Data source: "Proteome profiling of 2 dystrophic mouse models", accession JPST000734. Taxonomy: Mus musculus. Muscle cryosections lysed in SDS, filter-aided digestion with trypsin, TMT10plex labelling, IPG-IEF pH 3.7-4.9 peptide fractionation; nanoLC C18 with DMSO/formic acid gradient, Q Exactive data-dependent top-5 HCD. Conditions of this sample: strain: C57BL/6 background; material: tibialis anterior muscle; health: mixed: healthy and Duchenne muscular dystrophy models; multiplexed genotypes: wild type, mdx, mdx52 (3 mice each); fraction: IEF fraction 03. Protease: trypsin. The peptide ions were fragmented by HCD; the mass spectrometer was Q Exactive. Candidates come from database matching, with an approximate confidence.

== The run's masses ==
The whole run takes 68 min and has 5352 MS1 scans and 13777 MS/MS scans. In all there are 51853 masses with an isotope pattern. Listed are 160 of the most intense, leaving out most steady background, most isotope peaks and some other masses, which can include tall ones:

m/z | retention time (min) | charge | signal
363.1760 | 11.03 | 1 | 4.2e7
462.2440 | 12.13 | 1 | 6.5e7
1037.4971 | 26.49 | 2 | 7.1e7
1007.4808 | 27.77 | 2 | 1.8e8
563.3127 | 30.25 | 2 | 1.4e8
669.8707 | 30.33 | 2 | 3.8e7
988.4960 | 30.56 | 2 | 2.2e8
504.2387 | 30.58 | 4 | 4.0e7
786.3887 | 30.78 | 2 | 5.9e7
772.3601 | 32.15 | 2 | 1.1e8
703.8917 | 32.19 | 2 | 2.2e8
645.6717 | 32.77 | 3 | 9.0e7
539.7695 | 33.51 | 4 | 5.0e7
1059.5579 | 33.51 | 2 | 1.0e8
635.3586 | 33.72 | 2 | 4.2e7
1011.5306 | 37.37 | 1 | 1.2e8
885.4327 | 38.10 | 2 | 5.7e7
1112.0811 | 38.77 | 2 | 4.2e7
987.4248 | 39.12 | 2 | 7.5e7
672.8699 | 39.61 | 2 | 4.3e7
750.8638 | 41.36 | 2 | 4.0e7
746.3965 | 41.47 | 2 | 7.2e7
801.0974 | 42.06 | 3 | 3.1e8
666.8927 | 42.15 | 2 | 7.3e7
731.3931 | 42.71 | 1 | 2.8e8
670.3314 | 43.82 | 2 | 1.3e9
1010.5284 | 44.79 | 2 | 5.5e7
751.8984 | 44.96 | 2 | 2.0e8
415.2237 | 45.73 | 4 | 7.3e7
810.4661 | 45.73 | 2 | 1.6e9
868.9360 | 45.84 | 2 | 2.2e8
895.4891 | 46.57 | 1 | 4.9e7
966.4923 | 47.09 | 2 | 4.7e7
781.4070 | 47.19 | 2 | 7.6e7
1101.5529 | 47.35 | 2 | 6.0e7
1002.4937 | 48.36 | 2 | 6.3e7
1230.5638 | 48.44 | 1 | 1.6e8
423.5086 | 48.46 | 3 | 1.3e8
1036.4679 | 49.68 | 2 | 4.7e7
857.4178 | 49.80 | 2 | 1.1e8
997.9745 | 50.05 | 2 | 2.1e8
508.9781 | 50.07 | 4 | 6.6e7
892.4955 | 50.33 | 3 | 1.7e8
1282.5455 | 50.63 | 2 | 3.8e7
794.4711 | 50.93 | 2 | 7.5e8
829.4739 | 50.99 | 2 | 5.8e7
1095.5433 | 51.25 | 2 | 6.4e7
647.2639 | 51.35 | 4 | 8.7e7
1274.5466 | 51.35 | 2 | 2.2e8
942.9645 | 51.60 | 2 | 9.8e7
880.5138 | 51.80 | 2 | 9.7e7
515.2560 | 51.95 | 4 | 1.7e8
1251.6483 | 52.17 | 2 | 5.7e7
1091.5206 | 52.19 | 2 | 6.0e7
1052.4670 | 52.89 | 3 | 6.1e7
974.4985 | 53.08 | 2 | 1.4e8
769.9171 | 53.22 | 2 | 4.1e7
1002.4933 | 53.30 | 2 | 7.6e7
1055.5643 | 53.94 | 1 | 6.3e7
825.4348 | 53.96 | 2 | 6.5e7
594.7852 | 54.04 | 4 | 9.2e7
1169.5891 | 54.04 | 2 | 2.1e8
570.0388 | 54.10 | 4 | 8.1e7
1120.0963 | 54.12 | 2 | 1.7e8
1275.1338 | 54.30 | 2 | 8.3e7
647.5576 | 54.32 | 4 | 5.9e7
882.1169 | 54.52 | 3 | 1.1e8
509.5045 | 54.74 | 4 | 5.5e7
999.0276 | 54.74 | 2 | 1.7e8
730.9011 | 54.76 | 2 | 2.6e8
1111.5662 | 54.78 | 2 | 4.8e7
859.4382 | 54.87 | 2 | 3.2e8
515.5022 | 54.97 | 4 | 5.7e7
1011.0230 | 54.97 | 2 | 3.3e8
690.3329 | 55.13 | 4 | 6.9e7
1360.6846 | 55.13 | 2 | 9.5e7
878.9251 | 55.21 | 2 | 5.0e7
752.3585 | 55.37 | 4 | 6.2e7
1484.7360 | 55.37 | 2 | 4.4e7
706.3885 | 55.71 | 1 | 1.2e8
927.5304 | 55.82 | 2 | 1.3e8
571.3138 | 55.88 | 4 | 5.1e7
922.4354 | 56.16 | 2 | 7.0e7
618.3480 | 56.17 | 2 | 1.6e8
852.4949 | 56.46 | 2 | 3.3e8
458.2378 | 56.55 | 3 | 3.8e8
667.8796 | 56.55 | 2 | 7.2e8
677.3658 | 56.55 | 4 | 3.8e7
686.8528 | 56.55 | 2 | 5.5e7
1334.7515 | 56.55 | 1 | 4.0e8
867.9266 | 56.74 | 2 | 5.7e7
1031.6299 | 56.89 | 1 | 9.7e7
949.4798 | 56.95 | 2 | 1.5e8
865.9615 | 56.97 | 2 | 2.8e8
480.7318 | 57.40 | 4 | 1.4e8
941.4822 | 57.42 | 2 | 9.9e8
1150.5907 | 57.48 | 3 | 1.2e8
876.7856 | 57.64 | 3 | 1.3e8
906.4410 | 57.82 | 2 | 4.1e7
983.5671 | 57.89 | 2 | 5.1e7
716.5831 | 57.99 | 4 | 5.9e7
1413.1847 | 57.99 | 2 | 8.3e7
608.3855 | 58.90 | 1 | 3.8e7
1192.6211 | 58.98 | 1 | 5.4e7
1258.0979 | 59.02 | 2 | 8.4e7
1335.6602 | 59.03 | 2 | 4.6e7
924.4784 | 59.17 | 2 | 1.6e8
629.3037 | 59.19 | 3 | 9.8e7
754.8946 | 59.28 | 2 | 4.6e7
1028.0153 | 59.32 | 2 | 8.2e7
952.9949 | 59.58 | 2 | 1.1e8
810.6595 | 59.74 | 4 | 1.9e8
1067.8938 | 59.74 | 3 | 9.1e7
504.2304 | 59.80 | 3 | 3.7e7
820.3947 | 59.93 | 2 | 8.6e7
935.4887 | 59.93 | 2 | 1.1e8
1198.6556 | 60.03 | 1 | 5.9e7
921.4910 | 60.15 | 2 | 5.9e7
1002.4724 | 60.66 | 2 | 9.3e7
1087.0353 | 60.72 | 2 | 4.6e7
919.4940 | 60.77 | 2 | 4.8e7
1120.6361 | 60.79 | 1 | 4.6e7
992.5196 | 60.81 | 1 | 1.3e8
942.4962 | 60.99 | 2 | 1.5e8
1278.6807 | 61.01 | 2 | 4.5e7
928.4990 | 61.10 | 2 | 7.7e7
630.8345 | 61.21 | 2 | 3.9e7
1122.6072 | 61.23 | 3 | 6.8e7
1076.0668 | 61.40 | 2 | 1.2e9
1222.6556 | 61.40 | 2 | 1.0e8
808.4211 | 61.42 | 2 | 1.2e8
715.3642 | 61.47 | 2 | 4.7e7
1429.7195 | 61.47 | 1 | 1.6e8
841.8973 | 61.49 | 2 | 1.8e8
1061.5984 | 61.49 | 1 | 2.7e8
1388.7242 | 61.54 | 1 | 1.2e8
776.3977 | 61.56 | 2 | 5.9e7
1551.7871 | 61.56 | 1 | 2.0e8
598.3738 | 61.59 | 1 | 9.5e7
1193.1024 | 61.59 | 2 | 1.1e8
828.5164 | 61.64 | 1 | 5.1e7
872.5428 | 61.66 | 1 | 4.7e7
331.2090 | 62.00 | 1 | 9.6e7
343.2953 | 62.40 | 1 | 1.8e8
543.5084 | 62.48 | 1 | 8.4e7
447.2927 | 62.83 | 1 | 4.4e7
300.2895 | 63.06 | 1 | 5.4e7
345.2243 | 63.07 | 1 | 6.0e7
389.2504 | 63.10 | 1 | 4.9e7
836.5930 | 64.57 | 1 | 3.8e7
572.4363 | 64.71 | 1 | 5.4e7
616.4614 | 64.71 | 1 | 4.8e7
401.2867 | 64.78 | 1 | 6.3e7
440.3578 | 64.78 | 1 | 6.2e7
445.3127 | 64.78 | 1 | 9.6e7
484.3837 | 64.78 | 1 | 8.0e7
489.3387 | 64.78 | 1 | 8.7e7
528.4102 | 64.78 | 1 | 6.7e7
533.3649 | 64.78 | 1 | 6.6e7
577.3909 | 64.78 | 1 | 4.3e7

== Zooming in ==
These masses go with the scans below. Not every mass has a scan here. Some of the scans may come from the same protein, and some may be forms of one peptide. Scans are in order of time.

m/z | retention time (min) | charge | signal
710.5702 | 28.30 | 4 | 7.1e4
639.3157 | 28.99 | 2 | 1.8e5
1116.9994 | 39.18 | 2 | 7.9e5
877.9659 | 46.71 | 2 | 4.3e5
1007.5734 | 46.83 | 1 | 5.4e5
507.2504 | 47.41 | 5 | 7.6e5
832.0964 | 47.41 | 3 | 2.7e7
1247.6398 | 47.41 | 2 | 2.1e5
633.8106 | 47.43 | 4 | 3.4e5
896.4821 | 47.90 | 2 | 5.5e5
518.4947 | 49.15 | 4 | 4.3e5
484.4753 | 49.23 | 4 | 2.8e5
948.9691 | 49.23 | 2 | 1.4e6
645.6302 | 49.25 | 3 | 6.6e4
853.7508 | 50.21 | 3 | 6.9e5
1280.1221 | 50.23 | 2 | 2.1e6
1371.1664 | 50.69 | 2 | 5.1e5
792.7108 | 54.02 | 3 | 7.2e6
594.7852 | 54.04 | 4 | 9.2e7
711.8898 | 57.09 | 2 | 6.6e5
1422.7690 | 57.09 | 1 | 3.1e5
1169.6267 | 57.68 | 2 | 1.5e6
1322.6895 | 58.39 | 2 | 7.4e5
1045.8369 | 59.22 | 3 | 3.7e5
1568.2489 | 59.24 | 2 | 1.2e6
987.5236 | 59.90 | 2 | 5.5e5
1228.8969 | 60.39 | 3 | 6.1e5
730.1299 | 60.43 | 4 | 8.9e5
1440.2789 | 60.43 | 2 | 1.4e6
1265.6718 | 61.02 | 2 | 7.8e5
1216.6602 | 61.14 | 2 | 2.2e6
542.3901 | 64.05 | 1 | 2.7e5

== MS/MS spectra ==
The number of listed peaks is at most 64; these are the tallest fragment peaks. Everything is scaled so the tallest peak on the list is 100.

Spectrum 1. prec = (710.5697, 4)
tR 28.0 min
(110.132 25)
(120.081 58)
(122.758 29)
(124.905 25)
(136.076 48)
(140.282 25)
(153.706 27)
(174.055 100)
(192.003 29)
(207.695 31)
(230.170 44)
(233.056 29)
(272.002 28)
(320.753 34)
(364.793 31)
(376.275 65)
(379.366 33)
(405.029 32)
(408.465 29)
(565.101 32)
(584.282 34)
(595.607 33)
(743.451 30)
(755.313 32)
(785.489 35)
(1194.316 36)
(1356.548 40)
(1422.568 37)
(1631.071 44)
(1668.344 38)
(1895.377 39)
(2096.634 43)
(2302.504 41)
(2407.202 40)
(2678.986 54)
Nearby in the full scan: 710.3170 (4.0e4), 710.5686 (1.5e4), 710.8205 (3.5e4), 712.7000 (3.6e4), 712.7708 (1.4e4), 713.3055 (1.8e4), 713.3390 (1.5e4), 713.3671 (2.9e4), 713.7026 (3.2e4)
Annotated peaks: no ion series assigned
Top hit: none found

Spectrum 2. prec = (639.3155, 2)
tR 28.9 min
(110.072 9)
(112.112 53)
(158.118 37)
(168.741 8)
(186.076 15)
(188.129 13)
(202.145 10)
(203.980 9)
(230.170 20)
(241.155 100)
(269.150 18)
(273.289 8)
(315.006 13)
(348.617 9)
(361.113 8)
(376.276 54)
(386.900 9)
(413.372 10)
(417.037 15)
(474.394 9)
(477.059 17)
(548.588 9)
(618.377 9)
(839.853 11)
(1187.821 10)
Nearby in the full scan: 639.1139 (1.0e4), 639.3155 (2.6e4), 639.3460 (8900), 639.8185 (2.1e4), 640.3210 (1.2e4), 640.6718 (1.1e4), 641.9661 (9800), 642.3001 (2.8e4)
Annotated peaks: no ion series assigned
Top hit: none found

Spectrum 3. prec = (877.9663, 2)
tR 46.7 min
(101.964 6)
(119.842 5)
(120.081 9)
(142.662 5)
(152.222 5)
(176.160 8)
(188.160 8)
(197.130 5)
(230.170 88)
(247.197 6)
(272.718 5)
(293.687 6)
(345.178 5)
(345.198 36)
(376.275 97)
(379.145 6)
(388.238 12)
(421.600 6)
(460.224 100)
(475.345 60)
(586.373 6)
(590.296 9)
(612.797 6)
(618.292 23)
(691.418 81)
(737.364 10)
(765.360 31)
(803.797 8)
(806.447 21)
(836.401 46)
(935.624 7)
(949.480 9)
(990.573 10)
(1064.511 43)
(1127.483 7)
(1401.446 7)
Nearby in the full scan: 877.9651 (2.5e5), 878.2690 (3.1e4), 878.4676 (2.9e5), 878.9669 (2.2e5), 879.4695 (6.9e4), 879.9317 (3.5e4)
Annotated peaks: 376.28 (y1), 475.35 (y2), 691.42 (y4), 806.45 (y5), 990.57 (y7), 345.20 (b1), 460.22 (b2), 618.29 (b4), 765.36 (b5), 836.40 (b6), 949.48 (b7), 1064.51 (b8), 586.37 (y3-H2O), 590.30 (a4), 737.36 (a5), 120.08 (imm. F), 230.17 (whole tag)
Top hit: [TMT6plex]-DDGTFALDSEVK[TMT6plex] (99%)

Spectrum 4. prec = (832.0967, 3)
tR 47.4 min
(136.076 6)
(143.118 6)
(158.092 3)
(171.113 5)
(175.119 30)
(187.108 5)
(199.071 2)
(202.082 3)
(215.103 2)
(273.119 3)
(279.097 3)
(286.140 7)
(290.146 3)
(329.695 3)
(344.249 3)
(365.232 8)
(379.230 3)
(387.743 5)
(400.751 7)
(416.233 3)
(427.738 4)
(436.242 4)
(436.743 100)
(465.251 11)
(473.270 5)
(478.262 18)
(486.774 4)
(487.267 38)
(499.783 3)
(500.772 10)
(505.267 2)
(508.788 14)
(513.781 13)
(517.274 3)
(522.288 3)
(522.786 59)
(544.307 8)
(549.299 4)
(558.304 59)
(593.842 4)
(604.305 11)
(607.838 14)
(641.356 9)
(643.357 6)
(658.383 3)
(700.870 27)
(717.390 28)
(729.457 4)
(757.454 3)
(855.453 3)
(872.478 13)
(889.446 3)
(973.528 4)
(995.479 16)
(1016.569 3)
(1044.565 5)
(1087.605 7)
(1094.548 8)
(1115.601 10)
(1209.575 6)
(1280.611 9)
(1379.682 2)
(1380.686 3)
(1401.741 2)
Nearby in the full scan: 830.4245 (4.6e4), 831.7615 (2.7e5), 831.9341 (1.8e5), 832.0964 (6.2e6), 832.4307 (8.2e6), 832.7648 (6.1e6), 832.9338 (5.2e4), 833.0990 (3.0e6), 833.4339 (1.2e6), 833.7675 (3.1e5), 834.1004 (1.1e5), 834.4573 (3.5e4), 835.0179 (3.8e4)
Annotated peaks: 175.12 (y1), 290.15 (y2), 517.27 (y4), 604.31 (y5), 717.39 (y6), 995.48 (y8), 1094.55 (y9), 1209.58 (y10), 1280.61 (y11), 1379.68 (y12), 658.38 (b5), 329.70 (b5 2+), 757.45 (b6), 379.23 (b6 2+), 872.48 (b7), 436.74 (b7 2+), 973.53 (b8), 487.27 (b8 2+), 1044.57 (b9), 522.79 (b9 2+), 1115.60 (b10), 558.30 (b10 2+), 607.84 (b11 2+), 643.36 (b12 2+), 700.87 (b13 2+), 889.45 (b16 2+), 158.09 (y1-NH3), 273.12 (y2-NH3), 641.36 (b5-NH3), 855.45 (b7-NH3), 427.74 (b7-H2O 2+), 478.26 (b8-H2O 2+), 513.78 (b9-H2O 2+), 549.30 (b10-H2O 2+), 729.46 (a6), 1016.57 (a9), 1087.61 (a10), 143.12 (int. AV-CO), 171.11 (int. AV), 187.11 (int. VD-CO), 202.08 (int. SN), 215.10 (int. VD), 279.10 (int. YD), 286.14 (int. VAD), 136.08 (imm. Y), 1380.69 (y12 iso1)
Top hit: [TMT6plex]-RGTGGVDTAAVADVYDISNIDR (99%)

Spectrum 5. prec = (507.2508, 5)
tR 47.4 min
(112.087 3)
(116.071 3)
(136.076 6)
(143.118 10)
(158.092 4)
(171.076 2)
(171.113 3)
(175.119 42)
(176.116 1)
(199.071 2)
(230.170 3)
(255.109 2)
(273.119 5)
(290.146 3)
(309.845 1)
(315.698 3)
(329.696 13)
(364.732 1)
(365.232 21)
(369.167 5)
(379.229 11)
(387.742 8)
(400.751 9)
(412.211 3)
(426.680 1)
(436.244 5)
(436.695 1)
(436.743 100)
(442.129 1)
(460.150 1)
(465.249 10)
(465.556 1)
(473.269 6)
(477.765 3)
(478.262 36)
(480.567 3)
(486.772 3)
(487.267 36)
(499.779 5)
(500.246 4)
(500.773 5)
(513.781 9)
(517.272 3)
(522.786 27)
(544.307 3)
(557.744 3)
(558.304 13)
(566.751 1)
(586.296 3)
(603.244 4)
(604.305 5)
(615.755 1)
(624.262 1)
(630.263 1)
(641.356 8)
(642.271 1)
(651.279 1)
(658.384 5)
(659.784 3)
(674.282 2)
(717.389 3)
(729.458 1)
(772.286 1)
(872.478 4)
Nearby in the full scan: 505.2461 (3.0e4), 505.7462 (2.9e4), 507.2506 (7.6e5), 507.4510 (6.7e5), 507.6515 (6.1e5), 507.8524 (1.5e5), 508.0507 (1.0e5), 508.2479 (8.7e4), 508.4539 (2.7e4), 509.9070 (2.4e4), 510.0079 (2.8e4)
Relative to scan 4, the neutral mass is about 37.95 Da heavier. Shared peaks include that scan's b8 2+, b9 2+, b10 2+, y1, y2, y4, y5 and y6.
Annotated peaks: 175.12 (y1), 290.15 (y2), 517.27 (y4), 604.31 (y5), 717.39 (y6), 566.75 (y9 2+), 624.26 (y10 2+), 659.78 (y11 2+), 658.38 (b5), 329.70 (b5 2+), 379.23 (b6 2+), 872.48 (b7), 436.74 (b7 2+), 487.27 (b8 2+), 522.79 (b9 2+), 558.30 (b10 2+), 158.09 (y1-NH3), 273.12 (y2-NH3), 500.25 (y4-NH3), 586.30 (y5-H2O), 426.68 (y7-H2O 2+), 557.74 (y9-H2O 2+), 615.76 (y10-NH3 2+), 641.36 (b5-NH3), 478.26 (b8-H2O 2+), 513.78 (b9-H2O 2+), 143.12 (int. AV-CO), 171.11 (int. AV), 112.09 (imm. R-NH3), 136.08 (imm. Y), 230.17 (whole tag)
Top hit: [TMT6plex]-RGTGGVDTAAVADVYDISNIDR with a calcium ion in place of two protons (+37.947 Da) (unlocalised) (90%)

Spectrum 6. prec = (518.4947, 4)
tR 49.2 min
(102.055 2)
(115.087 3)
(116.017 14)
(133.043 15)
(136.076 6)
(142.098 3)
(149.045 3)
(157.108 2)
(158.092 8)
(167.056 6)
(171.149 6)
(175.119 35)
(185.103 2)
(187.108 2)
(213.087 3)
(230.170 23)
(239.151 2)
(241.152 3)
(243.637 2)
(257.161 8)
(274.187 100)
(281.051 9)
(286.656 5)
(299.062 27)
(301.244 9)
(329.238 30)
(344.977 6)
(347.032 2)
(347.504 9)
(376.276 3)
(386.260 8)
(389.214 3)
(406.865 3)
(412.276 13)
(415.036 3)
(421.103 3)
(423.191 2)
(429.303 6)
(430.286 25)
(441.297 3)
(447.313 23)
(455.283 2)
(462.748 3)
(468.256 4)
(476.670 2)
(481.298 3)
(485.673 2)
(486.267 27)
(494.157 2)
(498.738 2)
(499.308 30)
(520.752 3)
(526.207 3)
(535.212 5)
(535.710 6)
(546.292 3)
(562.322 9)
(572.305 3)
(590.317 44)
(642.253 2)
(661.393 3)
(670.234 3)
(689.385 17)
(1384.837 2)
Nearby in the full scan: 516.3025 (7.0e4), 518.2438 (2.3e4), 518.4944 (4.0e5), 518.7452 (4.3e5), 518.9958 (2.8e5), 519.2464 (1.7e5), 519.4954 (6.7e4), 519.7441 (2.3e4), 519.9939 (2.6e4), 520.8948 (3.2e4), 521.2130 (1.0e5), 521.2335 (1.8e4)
Annotated peaks: 175.12 (y1), 274.19 (y2), 389.21 (y3), 486.27 (y4), 243.64 (y4 2+), 485.67 (y8 2+), 535.21 (y9 2+), 642.25 (y11 2+), 329.24 (b1), 430.29 (b2), 590.32 (b3), 689.39 (b4), 157.11 (y1-H2O), 158.09 (y1-NH3), 257.16 (y2-NH3), 468.26 (y4-H2O), 476.67 (y8-H2O 2+), 526.21 (y9-H2O 2+), 412.28 (b2-H2O), 572.31 (b3-H2O), 301.24 (a1), 562.32 (a3), 661.39 (a4), 187.11 (int. VS), 213.09 (int. DP), 133.04 (imm. C(cam)), 230.17 (whole tag), 535.71 (y9 2+ iso1)
Top hit: [TMT6plex]-VTC[Carbamidomethyl]VVVDVSEDDPDVR + a calcium ion in place of two protons (+37.947 Da) (site open) (90%)

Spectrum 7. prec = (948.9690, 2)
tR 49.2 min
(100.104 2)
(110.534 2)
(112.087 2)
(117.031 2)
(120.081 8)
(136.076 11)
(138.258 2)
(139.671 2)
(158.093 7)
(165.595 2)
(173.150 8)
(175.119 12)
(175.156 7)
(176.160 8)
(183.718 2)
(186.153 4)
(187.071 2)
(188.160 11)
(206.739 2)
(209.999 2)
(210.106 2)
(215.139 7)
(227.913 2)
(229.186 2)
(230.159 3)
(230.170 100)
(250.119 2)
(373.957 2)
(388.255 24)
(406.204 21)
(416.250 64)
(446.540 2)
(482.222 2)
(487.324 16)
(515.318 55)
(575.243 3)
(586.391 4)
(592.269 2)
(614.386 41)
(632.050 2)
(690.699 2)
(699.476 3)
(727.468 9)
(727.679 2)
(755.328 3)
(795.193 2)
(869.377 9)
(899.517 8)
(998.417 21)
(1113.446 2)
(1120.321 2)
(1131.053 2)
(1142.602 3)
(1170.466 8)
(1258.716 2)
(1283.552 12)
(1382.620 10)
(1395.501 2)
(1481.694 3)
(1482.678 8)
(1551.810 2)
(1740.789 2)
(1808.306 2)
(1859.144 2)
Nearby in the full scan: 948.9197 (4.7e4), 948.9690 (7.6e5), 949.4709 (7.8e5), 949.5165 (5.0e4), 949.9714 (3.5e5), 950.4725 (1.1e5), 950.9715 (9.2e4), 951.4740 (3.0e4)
Annotated peaks: 175.12 (y1), 406.20 (y4), 592.27 (y6), 755.33 (y7), 869.38 (y8), 998.42 (y9), 1113.45 (y10), 1170.47 (y11), 1283.55 (y12), 1382.62 (y13), 1481.69 (y14), 416.25 (b1), 515.32 (b2), 614.39 (b3), 727.47 (b4), 899.52 (b6), 1142.60 (b8), 158.09 (y1-NH3), 575.24 (y6-NH3), 388.26 (a1), 487.32 (a2), 586.39 (a3), 699.48 (a4), 187.07 (int. GE), 112.09 (imm. R-NH3), 136.08 (imm. Y), 230.17 (whole tag)
Top hit: [TMT6plex]-WVVIGDENYGEGSSR (99%)

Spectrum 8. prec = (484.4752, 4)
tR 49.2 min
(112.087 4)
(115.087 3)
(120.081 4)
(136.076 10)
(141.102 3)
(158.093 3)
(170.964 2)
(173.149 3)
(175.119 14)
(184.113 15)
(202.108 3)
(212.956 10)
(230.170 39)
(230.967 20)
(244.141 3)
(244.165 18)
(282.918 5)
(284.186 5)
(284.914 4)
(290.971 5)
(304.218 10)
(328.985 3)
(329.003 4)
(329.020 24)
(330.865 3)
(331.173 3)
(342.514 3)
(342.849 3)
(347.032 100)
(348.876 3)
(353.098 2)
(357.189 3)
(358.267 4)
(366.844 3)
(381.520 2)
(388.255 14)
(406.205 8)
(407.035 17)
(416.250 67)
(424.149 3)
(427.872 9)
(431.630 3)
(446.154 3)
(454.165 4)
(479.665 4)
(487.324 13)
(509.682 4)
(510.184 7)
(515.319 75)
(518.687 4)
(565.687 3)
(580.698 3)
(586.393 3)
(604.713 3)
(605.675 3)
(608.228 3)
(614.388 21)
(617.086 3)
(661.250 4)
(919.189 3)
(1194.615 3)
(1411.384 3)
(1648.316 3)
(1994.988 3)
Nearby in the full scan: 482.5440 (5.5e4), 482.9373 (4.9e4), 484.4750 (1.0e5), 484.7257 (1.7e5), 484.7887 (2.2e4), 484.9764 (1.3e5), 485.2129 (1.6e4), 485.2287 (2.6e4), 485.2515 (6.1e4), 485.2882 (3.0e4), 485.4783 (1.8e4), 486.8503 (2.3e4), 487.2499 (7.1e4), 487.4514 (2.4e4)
Compared with scan 7, this peptide measures about 37.95 Da heavier. The peaks in common include scan 7's b1, b2, b3, y1 and y4.
Annotated peaks: 175.12 (y1), 406.21 (y4), 454.17 (y8 2+), 518.69 (y9 2+), 604.71 (y11 2+), 661.25 (y12 2+), 416.25 (b1), 515.32 (b2), 614.39 (b3), 158.09 (y1-NH3), 244.14 (y2-H2O), 331.17 (y3-H2O), 509.68 (y9-H2O 2+), 388.26 (a1), 487.32 (a2), 586.39 (a3), 112.09 (imm. R-NH3), 136.08 (imm. Y), 230.17 (whole tag)
Top hit: [TMT6plex]-WVVIGDENYGEGSSR, carrying a calcium ion in place of two protons (+37.947 Da) at an undetermined site (90%)

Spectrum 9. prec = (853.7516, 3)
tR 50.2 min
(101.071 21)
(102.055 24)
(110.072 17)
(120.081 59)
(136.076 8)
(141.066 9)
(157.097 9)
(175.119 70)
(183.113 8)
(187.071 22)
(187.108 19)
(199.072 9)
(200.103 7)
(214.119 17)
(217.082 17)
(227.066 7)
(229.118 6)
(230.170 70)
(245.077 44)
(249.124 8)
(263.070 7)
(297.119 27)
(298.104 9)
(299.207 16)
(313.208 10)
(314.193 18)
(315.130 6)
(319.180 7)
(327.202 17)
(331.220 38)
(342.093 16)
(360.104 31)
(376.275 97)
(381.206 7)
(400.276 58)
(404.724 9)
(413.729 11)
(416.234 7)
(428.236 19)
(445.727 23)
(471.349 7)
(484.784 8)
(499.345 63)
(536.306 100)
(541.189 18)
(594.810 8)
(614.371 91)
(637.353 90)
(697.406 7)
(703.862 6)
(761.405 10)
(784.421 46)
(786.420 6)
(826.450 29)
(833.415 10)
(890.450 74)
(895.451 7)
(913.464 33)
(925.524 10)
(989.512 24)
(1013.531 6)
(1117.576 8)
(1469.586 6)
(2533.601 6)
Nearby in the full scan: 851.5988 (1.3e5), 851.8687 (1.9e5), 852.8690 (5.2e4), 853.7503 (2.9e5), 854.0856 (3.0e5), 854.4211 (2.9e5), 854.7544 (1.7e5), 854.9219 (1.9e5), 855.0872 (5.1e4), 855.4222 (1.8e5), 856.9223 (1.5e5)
Annotated peaks: 376.28 (y1), 536.31 (y2), 637.35 (y3), 319.18 (y3 2+), 784.42 (y4), 913.46 (y5), 400.28 (b2), 499.35 (b3), 614.37 (b4), 761.41 (b5), 890.45 (b6), 989.51 (b7), 1117.58 (b8), 895.45 (y5-H2O), 697.41 (b5-CH4SO), 826.45 (b6-CH4SO), 925.52 (b7-CH4SO), 471.35 (a3), 187.07 (int. AD), 200.10 (int. QA), 217.08 (int. DE-CO), 227.07 (int. DE-H2O), 229.12 (int. EV), 245.08 (int. DE), 249.12 (int. FT), 263.07 (int. DM[Oxidation]), 315.13 (int. QAD), 342.09 (int. DED-H2O), 360.10 (int. DED), 101.07 (imm. Q), 102.06 (imm. E), 120.08 (imm. F), 230.17 (whole tag)
Top hit: [TMT6plex]-GLVDM[Oxidation]EVQADEDVEFTC[Carbamidomethyl]K[TMT6plex] (99%)

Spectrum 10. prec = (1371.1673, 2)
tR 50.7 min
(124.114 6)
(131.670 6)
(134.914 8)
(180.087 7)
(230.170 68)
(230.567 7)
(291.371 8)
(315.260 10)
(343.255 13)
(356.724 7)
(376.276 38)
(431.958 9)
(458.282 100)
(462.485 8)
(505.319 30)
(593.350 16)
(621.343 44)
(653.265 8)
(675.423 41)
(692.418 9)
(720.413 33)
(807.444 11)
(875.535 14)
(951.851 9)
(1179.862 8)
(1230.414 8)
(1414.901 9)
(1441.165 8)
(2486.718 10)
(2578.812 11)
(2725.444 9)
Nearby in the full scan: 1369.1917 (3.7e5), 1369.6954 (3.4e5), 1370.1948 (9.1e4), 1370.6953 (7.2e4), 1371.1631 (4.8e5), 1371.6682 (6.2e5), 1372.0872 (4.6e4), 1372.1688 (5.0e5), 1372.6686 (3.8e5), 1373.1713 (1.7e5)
Annotated peaks: 376.28 (y1), 505.32 (y2), 675.42 (y4), 875.54 (y6), 343.26 (b1), 458.28 (b2), 621.34 (b3), 720.41 (b4), 807.44 (b5), 315.26 (a1), 593.35 (a3), 692.42 (a4), 230.17 (whole tag)
Top hit: [TMT6plex]-LDYVSM[Oxidation]M[Oxidation]C[Carbamidomethyl]NEQAYSIAVEK[TMT6plex] (99%)

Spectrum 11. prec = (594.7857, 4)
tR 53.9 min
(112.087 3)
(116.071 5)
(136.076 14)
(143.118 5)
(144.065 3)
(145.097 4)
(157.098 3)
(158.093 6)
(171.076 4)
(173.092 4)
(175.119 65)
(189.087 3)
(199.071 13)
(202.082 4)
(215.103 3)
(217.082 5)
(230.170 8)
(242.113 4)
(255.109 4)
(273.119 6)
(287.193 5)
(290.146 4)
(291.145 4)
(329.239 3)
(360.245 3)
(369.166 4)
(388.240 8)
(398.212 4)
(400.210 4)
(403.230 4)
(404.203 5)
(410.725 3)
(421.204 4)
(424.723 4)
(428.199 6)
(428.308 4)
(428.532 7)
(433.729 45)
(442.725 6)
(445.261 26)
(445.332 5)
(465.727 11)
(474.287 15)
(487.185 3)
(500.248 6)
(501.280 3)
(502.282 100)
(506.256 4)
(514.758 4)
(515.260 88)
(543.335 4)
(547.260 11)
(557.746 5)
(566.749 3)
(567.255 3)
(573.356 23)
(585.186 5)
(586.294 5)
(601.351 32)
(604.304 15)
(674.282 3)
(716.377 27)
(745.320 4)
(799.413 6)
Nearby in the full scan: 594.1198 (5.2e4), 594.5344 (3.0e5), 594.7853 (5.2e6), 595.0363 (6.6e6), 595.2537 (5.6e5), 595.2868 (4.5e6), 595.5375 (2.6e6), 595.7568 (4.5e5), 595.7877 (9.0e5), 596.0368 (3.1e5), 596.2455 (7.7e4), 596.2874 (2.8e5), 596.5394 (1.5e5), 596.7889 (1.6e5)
Relative to scan 5, the neutral mass is about 156.10 Da lighter. Recurring here: that scan's y1, y2, y5 and y9 2+. Shifted by that mass: scan 5's b5 to 502.28 (b4 here), b7 to 716.38 (b6 here).
Annotated peaks: 175.12 (y1), 290.15 (y2), 403.23 (y3), 604.30 (y5), 566.75 (y9 2+), 287.19 (b1), 388.24 (b2), 445.26 (b3), 502.28 (b4), 601.35 (b5), 716.38 (b6), 158.09 (y1-NH3), 273.12 (y2-NH3), 500.25 (y4-NH3), 586.29 (y5-H2O), 557.75 (y9-H2O 2+), 799.41 (b7-H2O), 360.25 (a2), 474.29 (a4), 573.36 (a5), 145.10 (int. TA-CO), 157.10 (int. GV), 173.09 (int. TA), 189.09 (int. DT-CO), 199.07 (int. DT-H2O), 202.08 (int. SN), 215.10 (int. VD), 217.08 (int. DT), 112.09 (imm. R-NH3), 136.08 (imm. Y), 230.17 (whole tag), 567.26 (y9 2+ iso1)
Top hit: [TMT6plex]-GTGGVDTAAVADVYDISNIDR plus a calcium ion in place of two protons (+37.947 Da), site not determined (90%)

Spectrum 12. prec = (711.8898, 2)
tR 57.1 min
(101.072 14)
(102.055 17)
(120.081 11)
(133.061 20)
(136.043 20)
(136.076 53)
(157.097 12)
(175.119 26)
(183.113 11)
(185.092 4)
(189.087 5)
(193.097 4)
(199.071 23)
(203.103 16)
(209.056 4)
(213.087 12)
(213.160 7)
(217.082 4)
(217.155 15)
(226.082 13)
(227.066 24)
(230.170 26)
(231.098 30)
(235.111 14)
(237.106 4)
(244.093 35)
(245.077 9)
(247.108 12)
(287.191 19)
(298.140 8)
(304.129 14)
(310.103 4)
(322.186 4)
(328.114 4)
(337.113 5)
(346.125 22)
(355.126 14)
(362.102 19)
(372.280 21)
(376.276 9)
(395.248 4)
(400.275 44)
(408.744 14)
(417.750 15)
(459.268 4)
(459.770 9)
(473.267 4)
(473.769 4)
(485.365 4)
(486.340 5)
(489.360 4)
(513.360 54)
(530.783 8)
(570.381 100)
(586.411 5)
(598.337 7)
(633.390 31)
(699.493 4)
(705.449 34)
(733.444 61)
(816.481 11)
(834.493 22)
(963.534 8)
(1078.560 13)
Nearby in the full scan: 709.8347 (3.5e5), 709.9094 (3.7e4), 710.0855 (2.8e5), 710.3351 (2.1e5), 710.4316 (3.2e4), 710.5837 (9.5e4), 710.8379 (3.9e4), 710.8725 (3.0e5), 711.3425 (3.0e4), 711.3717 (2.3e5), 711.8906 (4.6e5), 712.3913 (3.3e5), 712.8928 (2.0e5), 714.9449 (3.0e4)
Annotated peaks: 217.16 (y2), 287.19 (b1), 400.28 (b2), 513.36 (b3), 570.38 (b4), 733.44 (b5), 834.49 (b6), 963.53 (b7), 1078.56 (b8), 816.48 (b6-H2O), 372.28 (a2), 485.37 (a3), 705.45 (a5), 203.10 (int. TE-CO), 213.09 (int. TE-H2O), 217.08 (int. ED-CO), 227.07 (int. ED-H2O), 231.10 (int. TE), 244.09 (int. DQ), 245.08 (int. ED), 328.11 (int. TED-H2O), 346.13 (int. TED), 101.07 (imm. Q), 102.06 (imm. E), 136.08 (imm. Y), 230.17 (whole tag)
Top hit: [TMT6plex]-GILGYTEDQVV (99%)

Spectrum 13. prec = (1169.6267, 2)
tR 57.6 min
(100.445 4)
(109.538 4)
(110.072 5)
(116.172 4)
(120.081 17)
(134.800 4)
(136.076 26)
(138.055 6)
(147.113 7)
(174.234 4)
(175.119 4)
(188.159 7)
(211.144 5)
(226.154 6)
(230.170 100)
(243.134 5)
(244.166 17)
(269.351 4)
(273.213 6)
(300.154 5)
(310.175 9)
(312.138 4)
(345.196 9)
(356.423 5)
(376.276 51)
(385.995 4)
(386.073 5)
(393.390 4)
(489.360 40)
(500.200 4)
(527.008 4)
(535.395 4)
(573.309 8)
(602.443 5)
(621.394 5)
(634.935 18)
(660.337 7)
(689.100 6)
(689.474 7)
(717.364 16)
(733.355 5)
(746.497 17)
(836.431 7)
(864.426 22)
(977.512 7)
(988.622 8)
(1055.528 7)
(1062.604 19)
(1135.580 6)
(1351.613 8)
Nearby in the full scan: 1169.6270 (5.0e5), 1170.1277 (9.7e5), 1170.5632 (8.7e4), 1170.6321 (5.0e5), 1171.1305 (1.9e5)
Annotated peaks: no ion series assigned
Top hit: unassigned

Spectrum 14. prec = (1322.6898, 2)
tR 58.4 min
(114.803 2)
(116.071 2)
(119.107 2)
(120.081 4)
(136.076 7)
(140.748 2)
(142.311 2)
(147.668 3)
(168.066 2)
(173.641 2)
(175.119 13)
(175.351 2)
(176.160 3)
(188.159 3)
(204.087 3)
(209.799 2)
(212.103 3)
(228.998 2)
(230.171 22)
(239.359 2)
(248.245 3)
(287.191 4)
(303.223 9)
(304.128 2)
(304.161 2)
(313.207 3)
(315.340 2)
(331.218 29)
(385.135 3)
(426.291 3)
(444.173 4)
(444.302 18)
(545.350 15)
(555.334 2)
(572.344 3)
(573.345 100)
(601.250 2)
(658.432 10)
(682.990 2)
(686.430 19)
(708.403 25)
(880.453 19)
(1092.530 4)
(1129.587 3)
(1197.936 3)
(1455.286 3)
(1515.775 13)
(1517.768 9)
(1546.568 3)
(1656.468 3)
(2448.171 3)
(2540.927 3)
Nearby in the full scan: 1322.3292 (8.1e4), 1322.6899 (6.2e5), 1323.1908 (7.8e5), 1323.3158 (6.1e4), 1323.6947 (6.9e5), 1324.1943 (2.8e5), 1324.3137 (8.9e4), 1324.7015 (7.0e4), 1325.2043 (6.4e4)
Annotated peaks: 175.12 (y1), 708.40 (y6), 880.45 (y8), 1092.53 (y10), 1515.78 (y14), 331.22 (b1), 444.30 (b2), 573.35 (b3), 686.43 (b4), 1129.59 (b9), 426.29 (b2-H2O), 555.33 (b3-H2O), 303.22 (a1), 545.35 (a3), 658.43 (a4), 212.10 (int. PN), 385.14 (int. PDGD), 444.17 (int. PGSSD), 120.08 (imm. F), 230.17 (whole tag)
Top hit: [TMT6plex]-TLEIPGSSDPNIVPDGDFSSLVR (90%)

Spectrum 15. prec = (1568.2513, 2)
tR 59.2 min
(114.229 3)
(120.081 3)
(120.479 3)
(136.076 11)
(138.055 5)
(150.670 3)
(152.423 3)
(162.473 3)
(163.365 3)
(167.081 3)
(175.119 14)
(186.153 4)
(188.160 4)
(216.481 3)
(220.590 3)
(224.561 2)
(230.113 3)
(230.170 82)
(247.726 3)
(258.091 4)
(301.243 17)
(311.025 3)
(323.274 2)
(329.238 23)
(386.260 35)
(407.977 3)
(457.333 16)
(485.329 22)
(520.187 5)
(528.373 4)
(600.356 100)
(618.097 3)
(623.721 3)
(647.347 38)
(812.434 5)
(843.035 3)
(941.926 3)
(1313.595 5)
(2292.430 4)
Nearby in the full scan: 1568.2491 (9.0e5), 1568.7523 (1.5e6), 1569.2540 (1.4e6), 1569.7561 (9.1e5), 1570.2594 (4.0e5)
Annotated peaks: 175.12 (y1), 647.35 (y6), 1313.60 (y11), 329.24 (b1), 386.26 (b2), 485.33 (b3), 600.36 (b4), 812.43 (b6), 301.24 (a1), 457.33 (a3), 258.09 (int. PC[Carbamidomethyl]), 520.19 (int. PC[Carbamidomethyl]FD), 120.08 (imm. F), 136.08 (imm. Y), 230.17 (whole tag)
Top hit: [TMT6plex]-VGVDPDQETYINYVFPC[Carbamidomethyl]FDSAQSVR (90%)

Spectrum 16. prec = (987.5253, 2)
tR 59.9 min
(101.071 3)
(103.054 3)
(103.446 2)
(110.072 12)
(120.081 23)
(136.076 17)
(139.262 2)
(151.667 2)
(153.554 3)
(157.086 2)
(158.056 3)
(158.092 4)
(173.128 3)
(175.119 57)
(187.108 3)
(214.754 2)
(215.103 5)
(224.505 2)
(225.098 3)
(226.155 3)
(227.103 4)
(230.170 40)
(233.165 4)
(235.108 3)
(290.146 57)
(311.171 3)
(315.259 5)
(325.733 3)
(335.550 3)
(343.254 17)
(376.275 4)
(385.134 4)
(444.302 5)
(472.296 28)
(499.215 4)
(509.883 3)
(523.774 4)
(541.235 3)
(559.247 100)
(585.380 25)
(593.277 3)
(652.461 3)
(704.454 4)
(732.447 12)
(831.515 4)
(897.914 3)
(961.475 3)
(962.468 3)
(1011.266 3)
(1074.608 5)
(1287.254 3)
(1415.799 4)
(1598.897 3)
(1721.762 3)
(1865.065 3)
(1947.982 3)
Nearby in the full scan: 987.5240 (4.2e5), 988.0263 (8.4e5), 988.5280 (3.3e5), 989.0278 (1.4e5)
Annotated peaks: 175.12 (y1), 290.15 (y2), 559.25 (y5), 343.25 (b1), 472.30 (b2), 585.38 (b3), 732.45 (b4), 831.52 (b5), 1074.61 (b8), 1415.80 (b11), 158.09 (y1-NH3), 541.24 (y5-H2O), 315.26 (a1), 444.30 (a2), 704.45 (a4), 385.13 (int. DPGD), 120.08 (imm. F), 230.17 (whole tag)
Top hit: [TMT6plex]-IELFVGGELIDPGDDR (99%)

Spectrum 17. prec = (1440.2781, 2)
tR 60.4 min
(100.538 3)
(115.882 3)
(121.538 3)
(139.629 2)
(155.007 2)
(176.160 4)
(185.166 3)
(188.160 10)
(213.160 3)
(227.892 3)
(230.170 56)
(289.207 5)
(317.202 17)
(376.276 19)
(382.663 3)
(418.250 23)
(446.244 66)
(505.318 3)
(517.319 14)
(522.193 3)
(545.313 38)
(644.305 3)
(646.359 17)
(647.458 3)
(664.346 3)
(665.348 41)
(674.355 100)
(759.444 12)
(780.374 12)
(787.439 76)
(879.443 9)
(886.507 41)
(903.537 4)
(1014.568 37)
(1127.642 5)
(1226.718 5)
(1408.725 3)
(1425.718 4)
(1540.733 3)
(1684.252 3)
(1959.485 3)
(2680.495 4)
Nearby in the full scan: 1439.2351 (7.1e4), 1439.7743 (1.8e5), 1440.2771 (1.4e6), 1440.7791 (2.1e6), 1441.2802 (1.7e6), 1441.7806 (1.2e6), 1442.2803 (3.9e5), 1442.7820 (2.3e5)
Annotated peaks: 376.28 (y1), 505.32 (y2), 665.35 (y3), 780.37 (y4), 879.44 (y5), 1425.72 (y10), 317.20 (b1), 446.24 (b2), 545.31 (b3), 674.36 (b4), 787.44 (b5), 886.51 (b6), 1014.57 (b7), 1127.64 (b8), 1226.72 (b9), 289.21 (a1), 418.25 (a2), 517.32 (a3), 646.36 (a4), 759.44 (a5), 185.17 (int. LV-CO), 213.16 (int. LV), 230.17 (whole tag)
Top hit: [TMT6plex]-SEVELVQIVIDGVNYLVDC[Carbamidomethyl]EK[TMT6plex] (99%)

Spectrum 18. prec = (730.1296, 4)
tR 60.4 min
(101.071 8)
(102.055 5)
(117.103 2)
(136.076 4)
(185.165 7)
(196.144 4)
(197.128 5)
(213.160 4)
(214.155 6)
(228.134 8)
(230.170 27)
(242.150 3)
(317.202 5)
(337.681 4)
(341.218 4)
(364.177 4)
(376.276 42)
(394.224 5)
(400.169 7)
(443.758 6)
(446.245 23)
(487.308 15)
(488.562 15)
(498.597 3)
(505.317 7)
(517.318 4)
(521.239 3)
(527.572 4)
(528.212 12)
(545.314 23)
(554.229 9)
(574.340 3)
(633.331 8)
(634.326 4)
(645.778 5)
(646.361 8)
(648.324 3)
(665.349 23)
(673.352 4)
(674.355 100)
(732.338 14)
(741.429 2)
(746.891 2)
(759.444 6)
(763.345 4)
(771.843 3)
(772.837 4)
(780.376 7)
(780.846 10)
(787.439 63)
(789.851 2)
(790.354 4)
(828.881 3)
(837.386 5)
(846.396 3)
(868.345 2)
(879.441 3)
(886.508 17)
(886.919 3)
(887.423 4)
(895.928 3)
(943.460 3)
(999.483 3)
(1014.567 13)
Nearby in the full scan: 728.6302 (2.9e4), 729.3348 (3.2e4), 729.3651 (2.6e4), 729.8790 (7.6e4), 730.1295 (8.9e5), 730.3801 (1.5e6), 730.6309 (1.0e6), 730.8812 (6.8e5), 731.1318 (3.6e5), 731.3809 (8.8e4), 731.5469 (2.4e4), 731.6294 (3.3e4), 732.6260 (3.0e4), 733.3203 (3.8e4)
Compared with scan 17, the neutral mass is about 37.95 Da heavier. Shared peaks include scan 17's b5, b6, b7, y1, y2, y3, y4 and y5.
Annotated peaks: 376.28 (y1), 505.32 (y2), 665.35 (y3), 780.38 (y4), 879.44 (y5), 789.85 (y11 2+), 846.40 (y12 2+), 895.93 (y13 2+), 317.20 (b1), 446.25 (b2), 545.31 (b3), 674.36 (b4), 787.44 (b5), 886.51 (b6), 1014.57 (b7), 487.31 (y2-H2O), 648.32 (y3-NH3), 763.35 (y4-NH3), 780.85 (y11-H2O 2+), 837.39 (y12-H2O 2+), 886.92 (y13-H2O 2+), 887.42 (y13-NH3 2+), 943.46 (y14-H2O 2+), 517.32 (a3), 646.36 (a4), 759.44 (a5), 185.17 (int. LV-CO), 213.16 (int. LV), 214.16 (int. QI-CO), 228.13 (int. VQ), 242.15 (int. QI), 341.22 (int. LVQ), 101.07 (imm. Q), 102.06 (imm. E), 136.08 (imm. Y), 230.17 (whole tag), 790.35 (y11 2+ iso1)
Top hit: [TMT6plex]-SEVELVQIVIDGVNYLVDC[Carbamidomethyl]EK[TMT6plex] plus a calcium ion in place of two protons (+37.947 Da), site not determined (90%)

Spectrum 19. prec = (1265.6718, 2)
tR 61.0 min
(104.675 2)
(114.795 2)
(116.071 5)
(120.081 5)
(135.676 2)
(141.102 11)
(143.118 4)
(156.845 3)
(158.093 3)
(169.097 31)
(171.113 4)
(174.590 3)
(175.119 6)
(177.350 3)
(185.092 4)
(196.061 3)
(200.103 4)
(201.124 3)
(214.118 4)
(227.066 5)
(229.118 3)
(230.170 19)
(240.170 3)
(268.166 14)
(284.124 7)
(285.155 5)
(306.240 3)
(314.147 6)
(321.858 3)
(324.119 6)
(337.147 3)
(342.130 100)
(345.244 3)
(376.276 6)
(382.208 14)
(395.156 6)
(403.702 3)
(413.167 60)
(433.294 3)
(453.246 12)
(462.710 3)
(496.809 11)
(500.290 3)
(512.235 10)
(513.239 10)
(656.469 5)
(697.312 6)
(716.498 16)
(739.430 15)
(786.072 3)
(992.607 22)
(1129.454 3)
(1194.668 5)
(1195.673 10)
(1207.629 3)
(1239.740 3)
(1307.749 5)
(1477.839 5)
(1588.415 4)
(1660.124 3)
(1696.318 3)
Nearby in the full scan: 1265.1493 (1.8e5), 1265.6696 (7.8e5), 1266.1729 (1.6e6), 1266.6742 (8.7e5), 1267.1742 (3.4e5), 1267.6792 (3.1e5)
Annotated peaks: 175.12 (y1), 716.50 (y4), 992.61 (y6), 1194.67 (y8), 1307.75 (y9), 739.43 (y11 2+), 342.13 (b3), 413.17 (b4), 512.24 (b5), 697.31 (b7), 158.09 (y1-NH3), 227.07 (b2-H2O), 324.12 (b3-H2O), 395.16 (b4-H2O), 141.10 (int. PA-CO), 143.12 (int. AV-CO), 169.10 (int. PA), 171.11 (int. AV), 200.10 (int. AQ), 201.12 (int. IS), 214.12 (int. VN), 229.12 (int. LD), 268.17 (int. PAV), 284.12 (int. DPA), 285.16 (int. AVN), 314.15 (int. NAQ), 382.21 (int. PAVN), 453.25 (int. PAVNA), 120.08 (imm. F), 230.17 (whole tag)
Top hit: [Acetyl]-SDPAVNAQLDGIISDFEALK[TMT6plex]R (99%)

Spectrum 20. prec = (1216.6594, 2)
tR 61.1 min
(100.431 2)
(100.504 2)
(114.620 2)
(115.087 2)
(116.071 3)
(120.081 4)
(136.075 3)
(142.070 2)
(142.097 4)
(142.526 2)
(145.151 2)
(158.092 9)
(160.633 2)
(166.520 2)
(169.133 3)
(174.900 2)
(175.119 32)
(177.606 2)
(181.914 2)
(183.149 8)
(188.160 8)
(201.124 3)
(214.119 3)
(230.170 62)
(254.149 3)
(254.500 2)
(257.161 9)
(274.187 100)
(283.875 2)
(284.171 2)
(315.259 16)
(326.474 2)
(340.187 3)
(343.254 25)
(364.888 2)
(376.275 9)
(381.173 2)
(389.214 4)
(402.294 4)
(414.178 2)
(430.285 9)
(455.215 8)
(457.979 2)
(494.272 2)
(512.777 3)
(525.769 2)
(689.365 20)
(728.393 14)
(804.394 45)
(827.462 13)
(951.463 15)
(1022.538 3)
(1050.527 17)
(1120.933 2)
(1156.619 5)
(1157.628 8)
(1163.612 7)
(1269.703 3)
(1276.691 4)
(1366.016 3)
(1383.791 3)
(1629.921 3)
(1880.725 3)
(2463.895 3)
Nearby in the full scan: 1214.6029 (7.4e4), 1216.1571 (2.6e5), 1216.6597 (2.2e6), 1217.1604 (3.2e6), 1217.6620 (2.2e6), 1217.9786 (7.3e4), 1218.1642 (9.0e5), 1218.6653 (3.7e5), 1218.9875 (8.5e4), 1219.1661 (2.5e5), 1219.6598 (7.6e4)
Annotated peaks: 175.12 (y1), 274.19 (y2), 389.21 (y3), 728.39 (y6), 827.46 (y7), 1156.62 (y10), 1269.70 (y11), 343.25 (b1), 430.29 (b2), 689.37 (b5), 804.39 (b6), 951.46 (b7), 1050.53 (b8), 1163.61 (b9), 1276.69 (b10), 158.09 (y1-NH3), 257.16 (y2-NH3), 315.26 (a1), 402.29 (a2), 1022.54 (a8), 201.12 (int. LS), 340.19 (int. PLE), 455.22 (int. PLED), 120.08 (imm. F), 230.17 (whole tag)
Top hit: [TMT6plex]-LSSGDDFVLLSLEVPLEDVR (99%)

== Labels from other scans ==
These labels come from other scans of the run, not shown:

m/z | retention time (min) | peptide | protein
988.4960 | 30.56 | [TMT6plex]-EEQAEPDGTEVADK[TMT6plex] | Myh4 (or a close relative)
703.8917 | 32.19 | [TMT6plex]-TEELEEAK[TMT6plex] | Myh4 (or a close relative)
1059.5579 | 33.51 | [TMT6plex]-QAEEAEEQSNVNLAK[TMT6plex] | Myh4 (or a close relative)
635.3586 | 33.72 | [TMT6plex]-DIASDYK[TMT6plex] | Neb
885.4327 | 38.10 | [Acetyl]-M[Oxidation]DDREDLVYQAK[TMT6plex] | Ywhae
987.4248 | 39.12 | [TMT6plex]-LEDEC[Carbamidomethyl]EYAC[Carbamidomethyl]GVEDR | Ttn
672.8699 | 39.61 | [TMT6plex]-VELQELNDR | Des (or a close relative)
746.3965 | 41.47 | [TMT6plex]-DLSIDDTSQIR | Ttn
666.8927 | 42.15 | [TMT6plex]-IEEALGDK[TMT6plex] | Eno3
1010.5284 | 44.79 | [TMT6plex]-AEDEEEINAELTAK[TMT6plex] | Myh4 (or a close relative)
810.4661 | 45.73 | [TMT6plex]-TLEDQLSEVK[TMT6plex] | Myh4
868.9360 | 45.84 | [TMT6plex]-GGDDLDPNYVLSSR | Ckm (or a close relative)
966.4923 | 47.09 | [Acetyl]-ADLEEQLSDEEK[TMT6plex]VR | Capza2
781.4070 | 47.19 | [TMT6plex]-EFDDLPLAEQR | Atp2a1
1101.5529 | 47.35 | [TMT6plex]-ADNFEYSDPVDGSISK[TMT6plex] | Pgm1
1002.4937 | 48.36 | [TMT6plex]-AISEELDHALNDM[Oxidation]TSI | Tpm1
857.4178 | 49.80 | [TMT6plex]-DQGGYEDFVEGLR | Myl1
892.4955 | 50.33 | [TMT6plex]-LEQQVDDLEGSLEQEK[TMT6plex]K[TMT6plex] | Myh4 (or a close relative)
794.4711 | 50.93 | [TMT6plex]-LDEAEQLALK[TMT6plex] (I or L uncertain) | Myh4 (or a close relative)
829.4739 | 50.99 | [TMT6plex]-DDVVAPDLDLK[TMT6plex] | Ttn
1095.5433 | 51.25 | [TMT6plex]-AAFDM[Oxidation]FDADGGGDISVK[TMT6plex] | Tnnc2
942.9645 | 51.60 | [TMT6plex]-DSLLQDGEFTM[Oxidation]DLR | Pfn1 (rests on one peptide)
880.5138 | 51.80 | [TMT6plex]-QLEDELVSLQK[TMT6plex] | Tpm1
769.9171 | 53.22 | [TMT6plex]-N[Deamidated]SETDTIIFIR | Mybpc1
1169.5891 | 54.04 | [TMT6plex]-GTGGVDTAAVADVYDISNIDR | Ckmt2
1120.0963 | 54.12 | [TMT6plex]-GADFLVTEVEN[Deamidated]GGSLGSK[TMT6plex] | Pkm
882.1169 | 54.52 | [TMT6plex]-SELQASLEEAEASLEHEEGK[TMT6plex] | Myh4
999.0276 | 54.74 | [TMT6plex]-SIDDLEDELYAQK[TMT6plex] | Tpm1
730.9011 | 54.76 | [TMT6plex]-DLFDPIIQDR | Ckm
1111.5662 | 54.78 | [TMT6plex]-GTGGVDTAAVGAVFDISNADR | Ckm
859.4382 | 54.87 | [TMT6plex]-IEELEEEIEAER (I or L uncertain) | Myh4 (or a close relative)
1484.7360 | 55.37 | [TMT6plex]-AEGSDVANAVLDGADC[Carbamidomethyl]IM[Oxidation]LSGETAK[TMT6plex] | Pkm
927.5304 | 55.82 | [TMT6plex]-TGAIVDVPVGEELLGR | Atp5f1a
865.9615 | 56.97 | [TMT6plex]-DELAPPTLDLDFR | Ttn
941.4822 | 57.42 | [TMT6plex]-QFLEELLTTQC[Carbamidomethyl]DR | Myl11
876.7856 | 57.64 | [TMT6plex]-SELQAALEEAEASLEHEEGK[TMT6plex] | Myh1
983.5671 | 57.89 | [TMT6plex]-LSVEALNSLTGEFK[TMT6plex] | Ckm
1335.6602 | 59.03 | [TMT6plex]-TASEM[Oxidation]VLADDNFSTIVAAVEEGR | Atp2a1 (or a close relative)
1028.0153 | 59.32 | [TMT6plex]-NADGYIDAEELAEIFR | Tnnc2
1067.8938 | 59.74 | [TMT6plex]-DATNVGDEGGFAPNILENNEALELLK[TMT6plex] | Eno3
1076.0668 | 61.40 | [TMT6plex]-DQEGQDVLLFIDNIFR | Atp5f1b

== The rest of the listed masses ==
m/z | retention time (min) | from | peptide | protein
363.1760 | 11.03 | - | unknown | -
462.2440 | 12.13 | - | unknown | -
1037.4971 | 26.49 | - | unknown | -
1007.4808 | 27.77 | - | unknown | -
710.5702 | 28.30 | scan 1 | unknown | -
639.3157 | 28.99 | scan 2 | unknown | -
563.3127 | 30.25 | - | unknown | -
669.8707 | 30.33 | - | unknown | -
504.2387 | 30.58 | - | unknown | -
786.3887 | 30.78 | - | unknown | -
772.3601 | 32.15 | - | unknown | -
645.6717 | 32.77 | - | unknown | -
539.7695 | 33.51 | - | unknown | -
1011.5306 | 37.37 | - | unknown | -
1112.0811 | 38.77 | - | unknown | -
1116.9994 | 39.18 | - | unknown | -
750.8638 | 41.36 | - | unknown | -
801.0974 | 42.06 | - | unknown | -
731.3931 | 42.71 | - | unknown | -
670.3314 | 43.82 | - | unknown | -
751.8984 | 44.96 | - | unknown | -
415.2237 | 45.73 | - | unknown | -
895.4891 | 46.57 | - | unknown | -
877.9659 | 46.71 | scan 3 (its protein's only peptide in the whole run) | [TMT6plex]-DDGTFALDSEVK[TMT6plex] | Deptor (rests on one peptide)
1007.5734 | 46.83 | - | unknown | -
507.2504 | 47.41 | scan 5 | [TMT6plex]-RGTGGVDTAAVADVYDISNIDR with a calcium ion in place of two protons (+37.947 Da); the site is not settled | Ckmt2
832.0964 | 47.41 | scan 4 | [TMT6plex]-RGTGGVDTAAVADVYDISNIDR | Ckmt2
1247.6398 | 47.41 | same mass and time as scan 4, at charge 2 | [TMT6plex]-RGTGGVDTAAVADVYDISNIDR | Ckmt2
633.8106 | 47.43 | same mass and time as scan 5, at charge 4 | [TMT6plex]-RGTGGVDTAAVADVYDISNIDR plus a calcium ion in place of two protons (+37.947 Da), site not determined | Ckmt2
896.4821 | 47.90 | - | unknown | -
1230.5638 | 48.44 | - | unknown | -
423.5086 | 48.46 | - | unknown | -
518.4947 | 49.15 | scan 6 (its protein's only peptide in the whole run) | [TMT6plex]-VTC[Carbamidomethyl]VVVDVSEDDPDVR, carrying a calcium ion in place of two protons (+37.947 Da) at an undetermined site | MAb 110 heavy chain (A0A0F7QZE4) (rests on one peptide)
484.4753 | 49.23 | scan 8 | [TMT6plex]-WVVIGDENYGEGSSR, carrying a calcium ion in place of two protons (+37.947 Da) at an undetermined site | Aco2
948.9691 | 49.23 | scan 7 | [TMT6plex]-WVVIGDENYGEGSSR | Aco2
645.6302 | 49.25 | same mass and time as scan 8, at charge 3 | [TMT6plex]-WVVIGDENYGEGSSR with a calcium ion in place of two protons (+37.947 Da) (unlocalised) | Aco2
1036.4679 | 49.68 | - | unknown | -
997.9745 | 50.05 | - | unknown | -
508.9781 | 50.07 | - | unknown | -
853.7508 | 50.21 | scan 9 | [TMT6plex]-GLVDM[Oxidation]EVQADEDVEFTC[Carbamidomethyl]K[TMT6plex] | Obscn
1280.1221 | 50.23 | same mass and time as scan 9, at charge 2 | [TMT6plex]-GLVDM[Oxidation]EVQADEDVEFTC[Carbamidomethyl]K[TMT6plex] | Obscn
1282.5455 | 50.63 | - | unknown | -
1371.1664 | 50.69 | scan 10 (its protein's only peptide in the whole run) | [TMT6plex]-LDYVSM[Oxidation]M[Oxidation]C[Carbamidomethyl]NEQAYSIAVEK[TMT6plex] | Ndufs2 (rests on one peptide)
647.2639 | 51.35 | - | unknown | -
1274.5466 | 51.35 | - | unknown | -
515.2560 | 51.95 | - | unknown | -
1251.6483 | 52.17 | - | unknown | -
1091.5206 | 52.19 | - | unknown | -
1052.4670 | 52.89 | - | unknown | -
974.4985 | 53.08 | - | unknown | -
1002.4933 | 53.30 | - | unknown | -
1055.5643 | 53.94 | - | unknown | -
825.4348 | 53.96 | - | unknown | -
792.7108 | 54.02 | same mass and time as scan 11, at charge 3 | [TMT6plex]-GTGGVDTAAVADVYDISNIDR with a calcium ion in place of two protons (+37.947 Da) (unlocalised) | Ckmt2
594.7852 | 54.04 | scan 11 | [TMT6plex]-GTGGVDTAAVADVYDISNIDR, carrying a calcium ion in place of two protons (+37.947 Da) at an undetermined site | Ckmt2
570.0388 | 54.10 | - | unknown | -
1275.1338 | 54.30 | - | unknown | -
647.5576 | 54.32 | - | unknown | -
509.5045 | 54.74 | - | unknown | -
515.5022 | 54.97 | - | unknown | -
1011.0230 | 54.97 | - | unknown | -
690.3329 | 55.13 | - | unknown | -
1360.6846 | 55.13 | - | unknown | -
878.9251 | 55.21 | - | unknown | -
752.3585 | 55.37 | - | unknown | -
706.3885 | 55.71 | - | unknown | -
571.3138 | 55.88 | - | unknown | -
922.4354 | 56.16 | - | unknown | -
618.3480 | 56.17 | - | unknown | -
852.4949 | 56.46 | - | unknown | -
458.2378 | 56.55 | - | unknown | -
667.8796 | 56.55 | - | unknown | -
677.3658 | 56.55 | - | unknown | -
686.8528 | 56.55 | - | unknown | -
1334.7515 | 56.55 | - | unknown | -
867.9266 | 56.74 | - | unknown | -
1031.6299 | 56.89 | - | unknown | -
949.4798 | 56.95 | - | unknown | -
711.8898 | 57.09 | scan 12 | [TMT6plex]-GILGYTEDQVV | Gapdh
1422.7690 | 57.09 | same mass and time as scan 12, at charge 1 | [TMT6plex]-GILGYTEDQVV | Gapdh
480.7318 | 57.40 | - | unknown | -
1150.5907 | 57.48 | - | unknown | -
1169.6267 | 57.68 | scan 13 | unknown | -
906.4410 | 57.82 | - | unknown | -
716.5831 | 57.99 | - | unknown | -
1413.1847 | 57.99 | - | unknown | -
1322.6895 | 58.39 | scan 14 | [TMT6plex]-TLEIPGSSDPNIVPDGDFSSLVR | C4b
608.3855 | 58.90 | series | probably a PEG-type polymer or detergent, one of a series with steps of C2H4O | -
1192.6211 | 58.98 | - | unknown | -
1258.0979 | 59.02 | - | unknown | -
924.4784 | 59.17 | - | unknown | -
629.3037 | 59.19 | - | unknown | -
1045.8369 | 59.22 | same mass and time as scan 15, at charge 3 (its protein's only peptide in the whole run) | [TMT6plex]-VGVDPDQETYINYVFPC[Carbamidomethyl]FDSAQSVR | Lrpprc (rests on one peptide)
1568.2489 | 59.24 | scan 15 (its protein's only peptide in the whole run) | [TMT6plex]-VGVDPDQETYINYVFPC[Carbamidomethyl]FDSAQSVR | Lrpprc (rests on one peptide)
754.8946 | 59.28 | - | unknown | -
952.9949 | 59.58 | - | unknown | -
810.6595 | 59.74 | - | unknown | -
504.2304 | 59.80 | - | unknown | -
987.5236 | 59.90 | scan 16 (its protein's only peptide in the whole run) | [TMT6plex]-IELFVGGELIDPGDDR | Usp9x (rests on one peptide)
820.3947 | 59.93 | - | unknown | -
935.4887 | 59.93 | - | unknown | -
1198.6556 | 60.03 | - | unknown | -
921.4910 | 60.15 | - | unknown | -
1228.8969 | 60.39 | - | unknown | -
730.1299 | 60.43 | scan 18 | [TMT6plex]-SEVELVQIVIDGVNYLVDC[Carbamidomethyl]EK[TMT6plex], carrying a calcium ion in place of two protons (+37.947 Da) at an undetermined site | Ckmt2
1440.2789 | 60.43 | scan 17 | [TMT6plex]-SEVELVQIVIDGVNYLVDC[Carbamidomethyl]EK[TMT6plex] | Ckmt2
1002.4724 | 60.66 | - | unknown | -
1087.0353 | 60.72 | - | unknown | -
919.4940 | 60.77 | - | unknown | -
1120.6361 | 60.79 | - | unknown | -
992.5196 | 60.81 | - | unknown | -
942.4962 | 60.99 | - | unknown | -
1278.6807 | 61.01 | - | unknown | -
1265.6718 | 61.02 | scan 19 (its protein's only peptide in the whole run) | [Acetyl]-SDPAVNAQLDGIISDFEALK[TMT6plex]R | Septin9 (rests on one peptide)
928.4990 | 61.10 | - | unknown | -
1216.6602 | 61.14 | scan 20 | [TMT6plex]-LSSGDDFVLLSLEVPLEDVR | C4b (or a close relative)
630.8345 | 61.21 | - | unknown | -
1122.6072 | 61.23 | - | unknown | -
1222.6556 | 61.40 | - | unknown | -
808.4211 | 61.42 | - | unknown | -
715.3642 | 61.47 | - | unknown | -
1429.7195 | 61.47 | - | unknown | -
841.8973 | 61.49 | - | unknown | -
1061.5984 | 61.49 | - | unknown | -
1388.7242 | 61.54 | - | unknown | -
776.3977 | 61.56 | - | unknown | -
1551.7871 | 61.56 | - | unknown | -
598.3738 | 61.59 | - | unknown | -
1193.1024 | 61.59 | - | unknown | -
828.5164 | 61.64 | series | probably a PEG-type polymer or detergent, one of a series with steps of C2H4O | -
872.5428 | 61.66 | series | probably a PEG-type polymer or detergent, one of a series with steps of C2H4O | -
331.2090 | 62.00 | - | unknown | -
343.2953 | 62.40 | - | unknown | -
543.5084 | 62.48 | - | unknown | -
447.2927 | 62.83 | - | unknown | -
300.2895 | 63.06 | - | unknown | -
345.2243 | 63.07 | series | probably a PEG-type polymer or detergent, one of a series with steps of C2H4O | -
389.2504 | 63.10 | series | probably a PEG-type polymer or detergent, one of a series with steps of C2H4O | -
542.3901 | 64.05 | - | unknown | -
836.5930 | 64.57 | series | probably a PEG-type polymer or detergent, one of a series with steps of C2H4O | -
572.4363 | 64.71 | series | probably a PEG-type polymer or detergent, one of a series with steps of C2H4O | -
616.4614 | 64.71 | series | probably a PEG-type polymer or detergent, one of a series with steps of C2H4O | -
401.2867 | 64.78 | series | probably a PEG-type polymer or detergent, one of a series with steps of C2H4O | -
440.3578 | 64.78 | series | probably a PEG-type polymer or detergent, one of a series with steps of C2H4O | -
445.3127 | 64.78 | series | probably a PEG-type polymer or detergent, one of a series with steps of C2H4O | -
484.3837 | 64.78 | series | probably a PEG-type polymer or detergent, one of a series with steps of C2H4O | -
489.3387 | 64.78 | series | probably a PEG-type polymer or detergent, one of a series with steps of C2H4O | -
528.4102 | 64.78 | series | probably a PEG-type polymer or detergent, one of a series with steps of C2H4O | -
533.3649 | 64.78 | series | probably a PEG-type polymer or detergent, one of a series with steps of C2H4O | -
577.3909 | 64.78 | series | probably a PEG-type polymer or detergent, one of a series with steps of C2H4O | -

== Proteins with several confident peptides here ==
- Scans 4, 5, 11, 17 and 18: 3 peptides of Creatine kinase S-type, mitochondrial (Ckmt2, Q6P8J7). These scans cover residues 354-375 and 379-399 of its 419 residues.
- Scans 14 and 20: 2 peptides of Complement C4-B (C4b, P01029). These scans cover residues 74-93 and 953-975 of its 1738 residues. 1 of the peptides could also come from a close relative.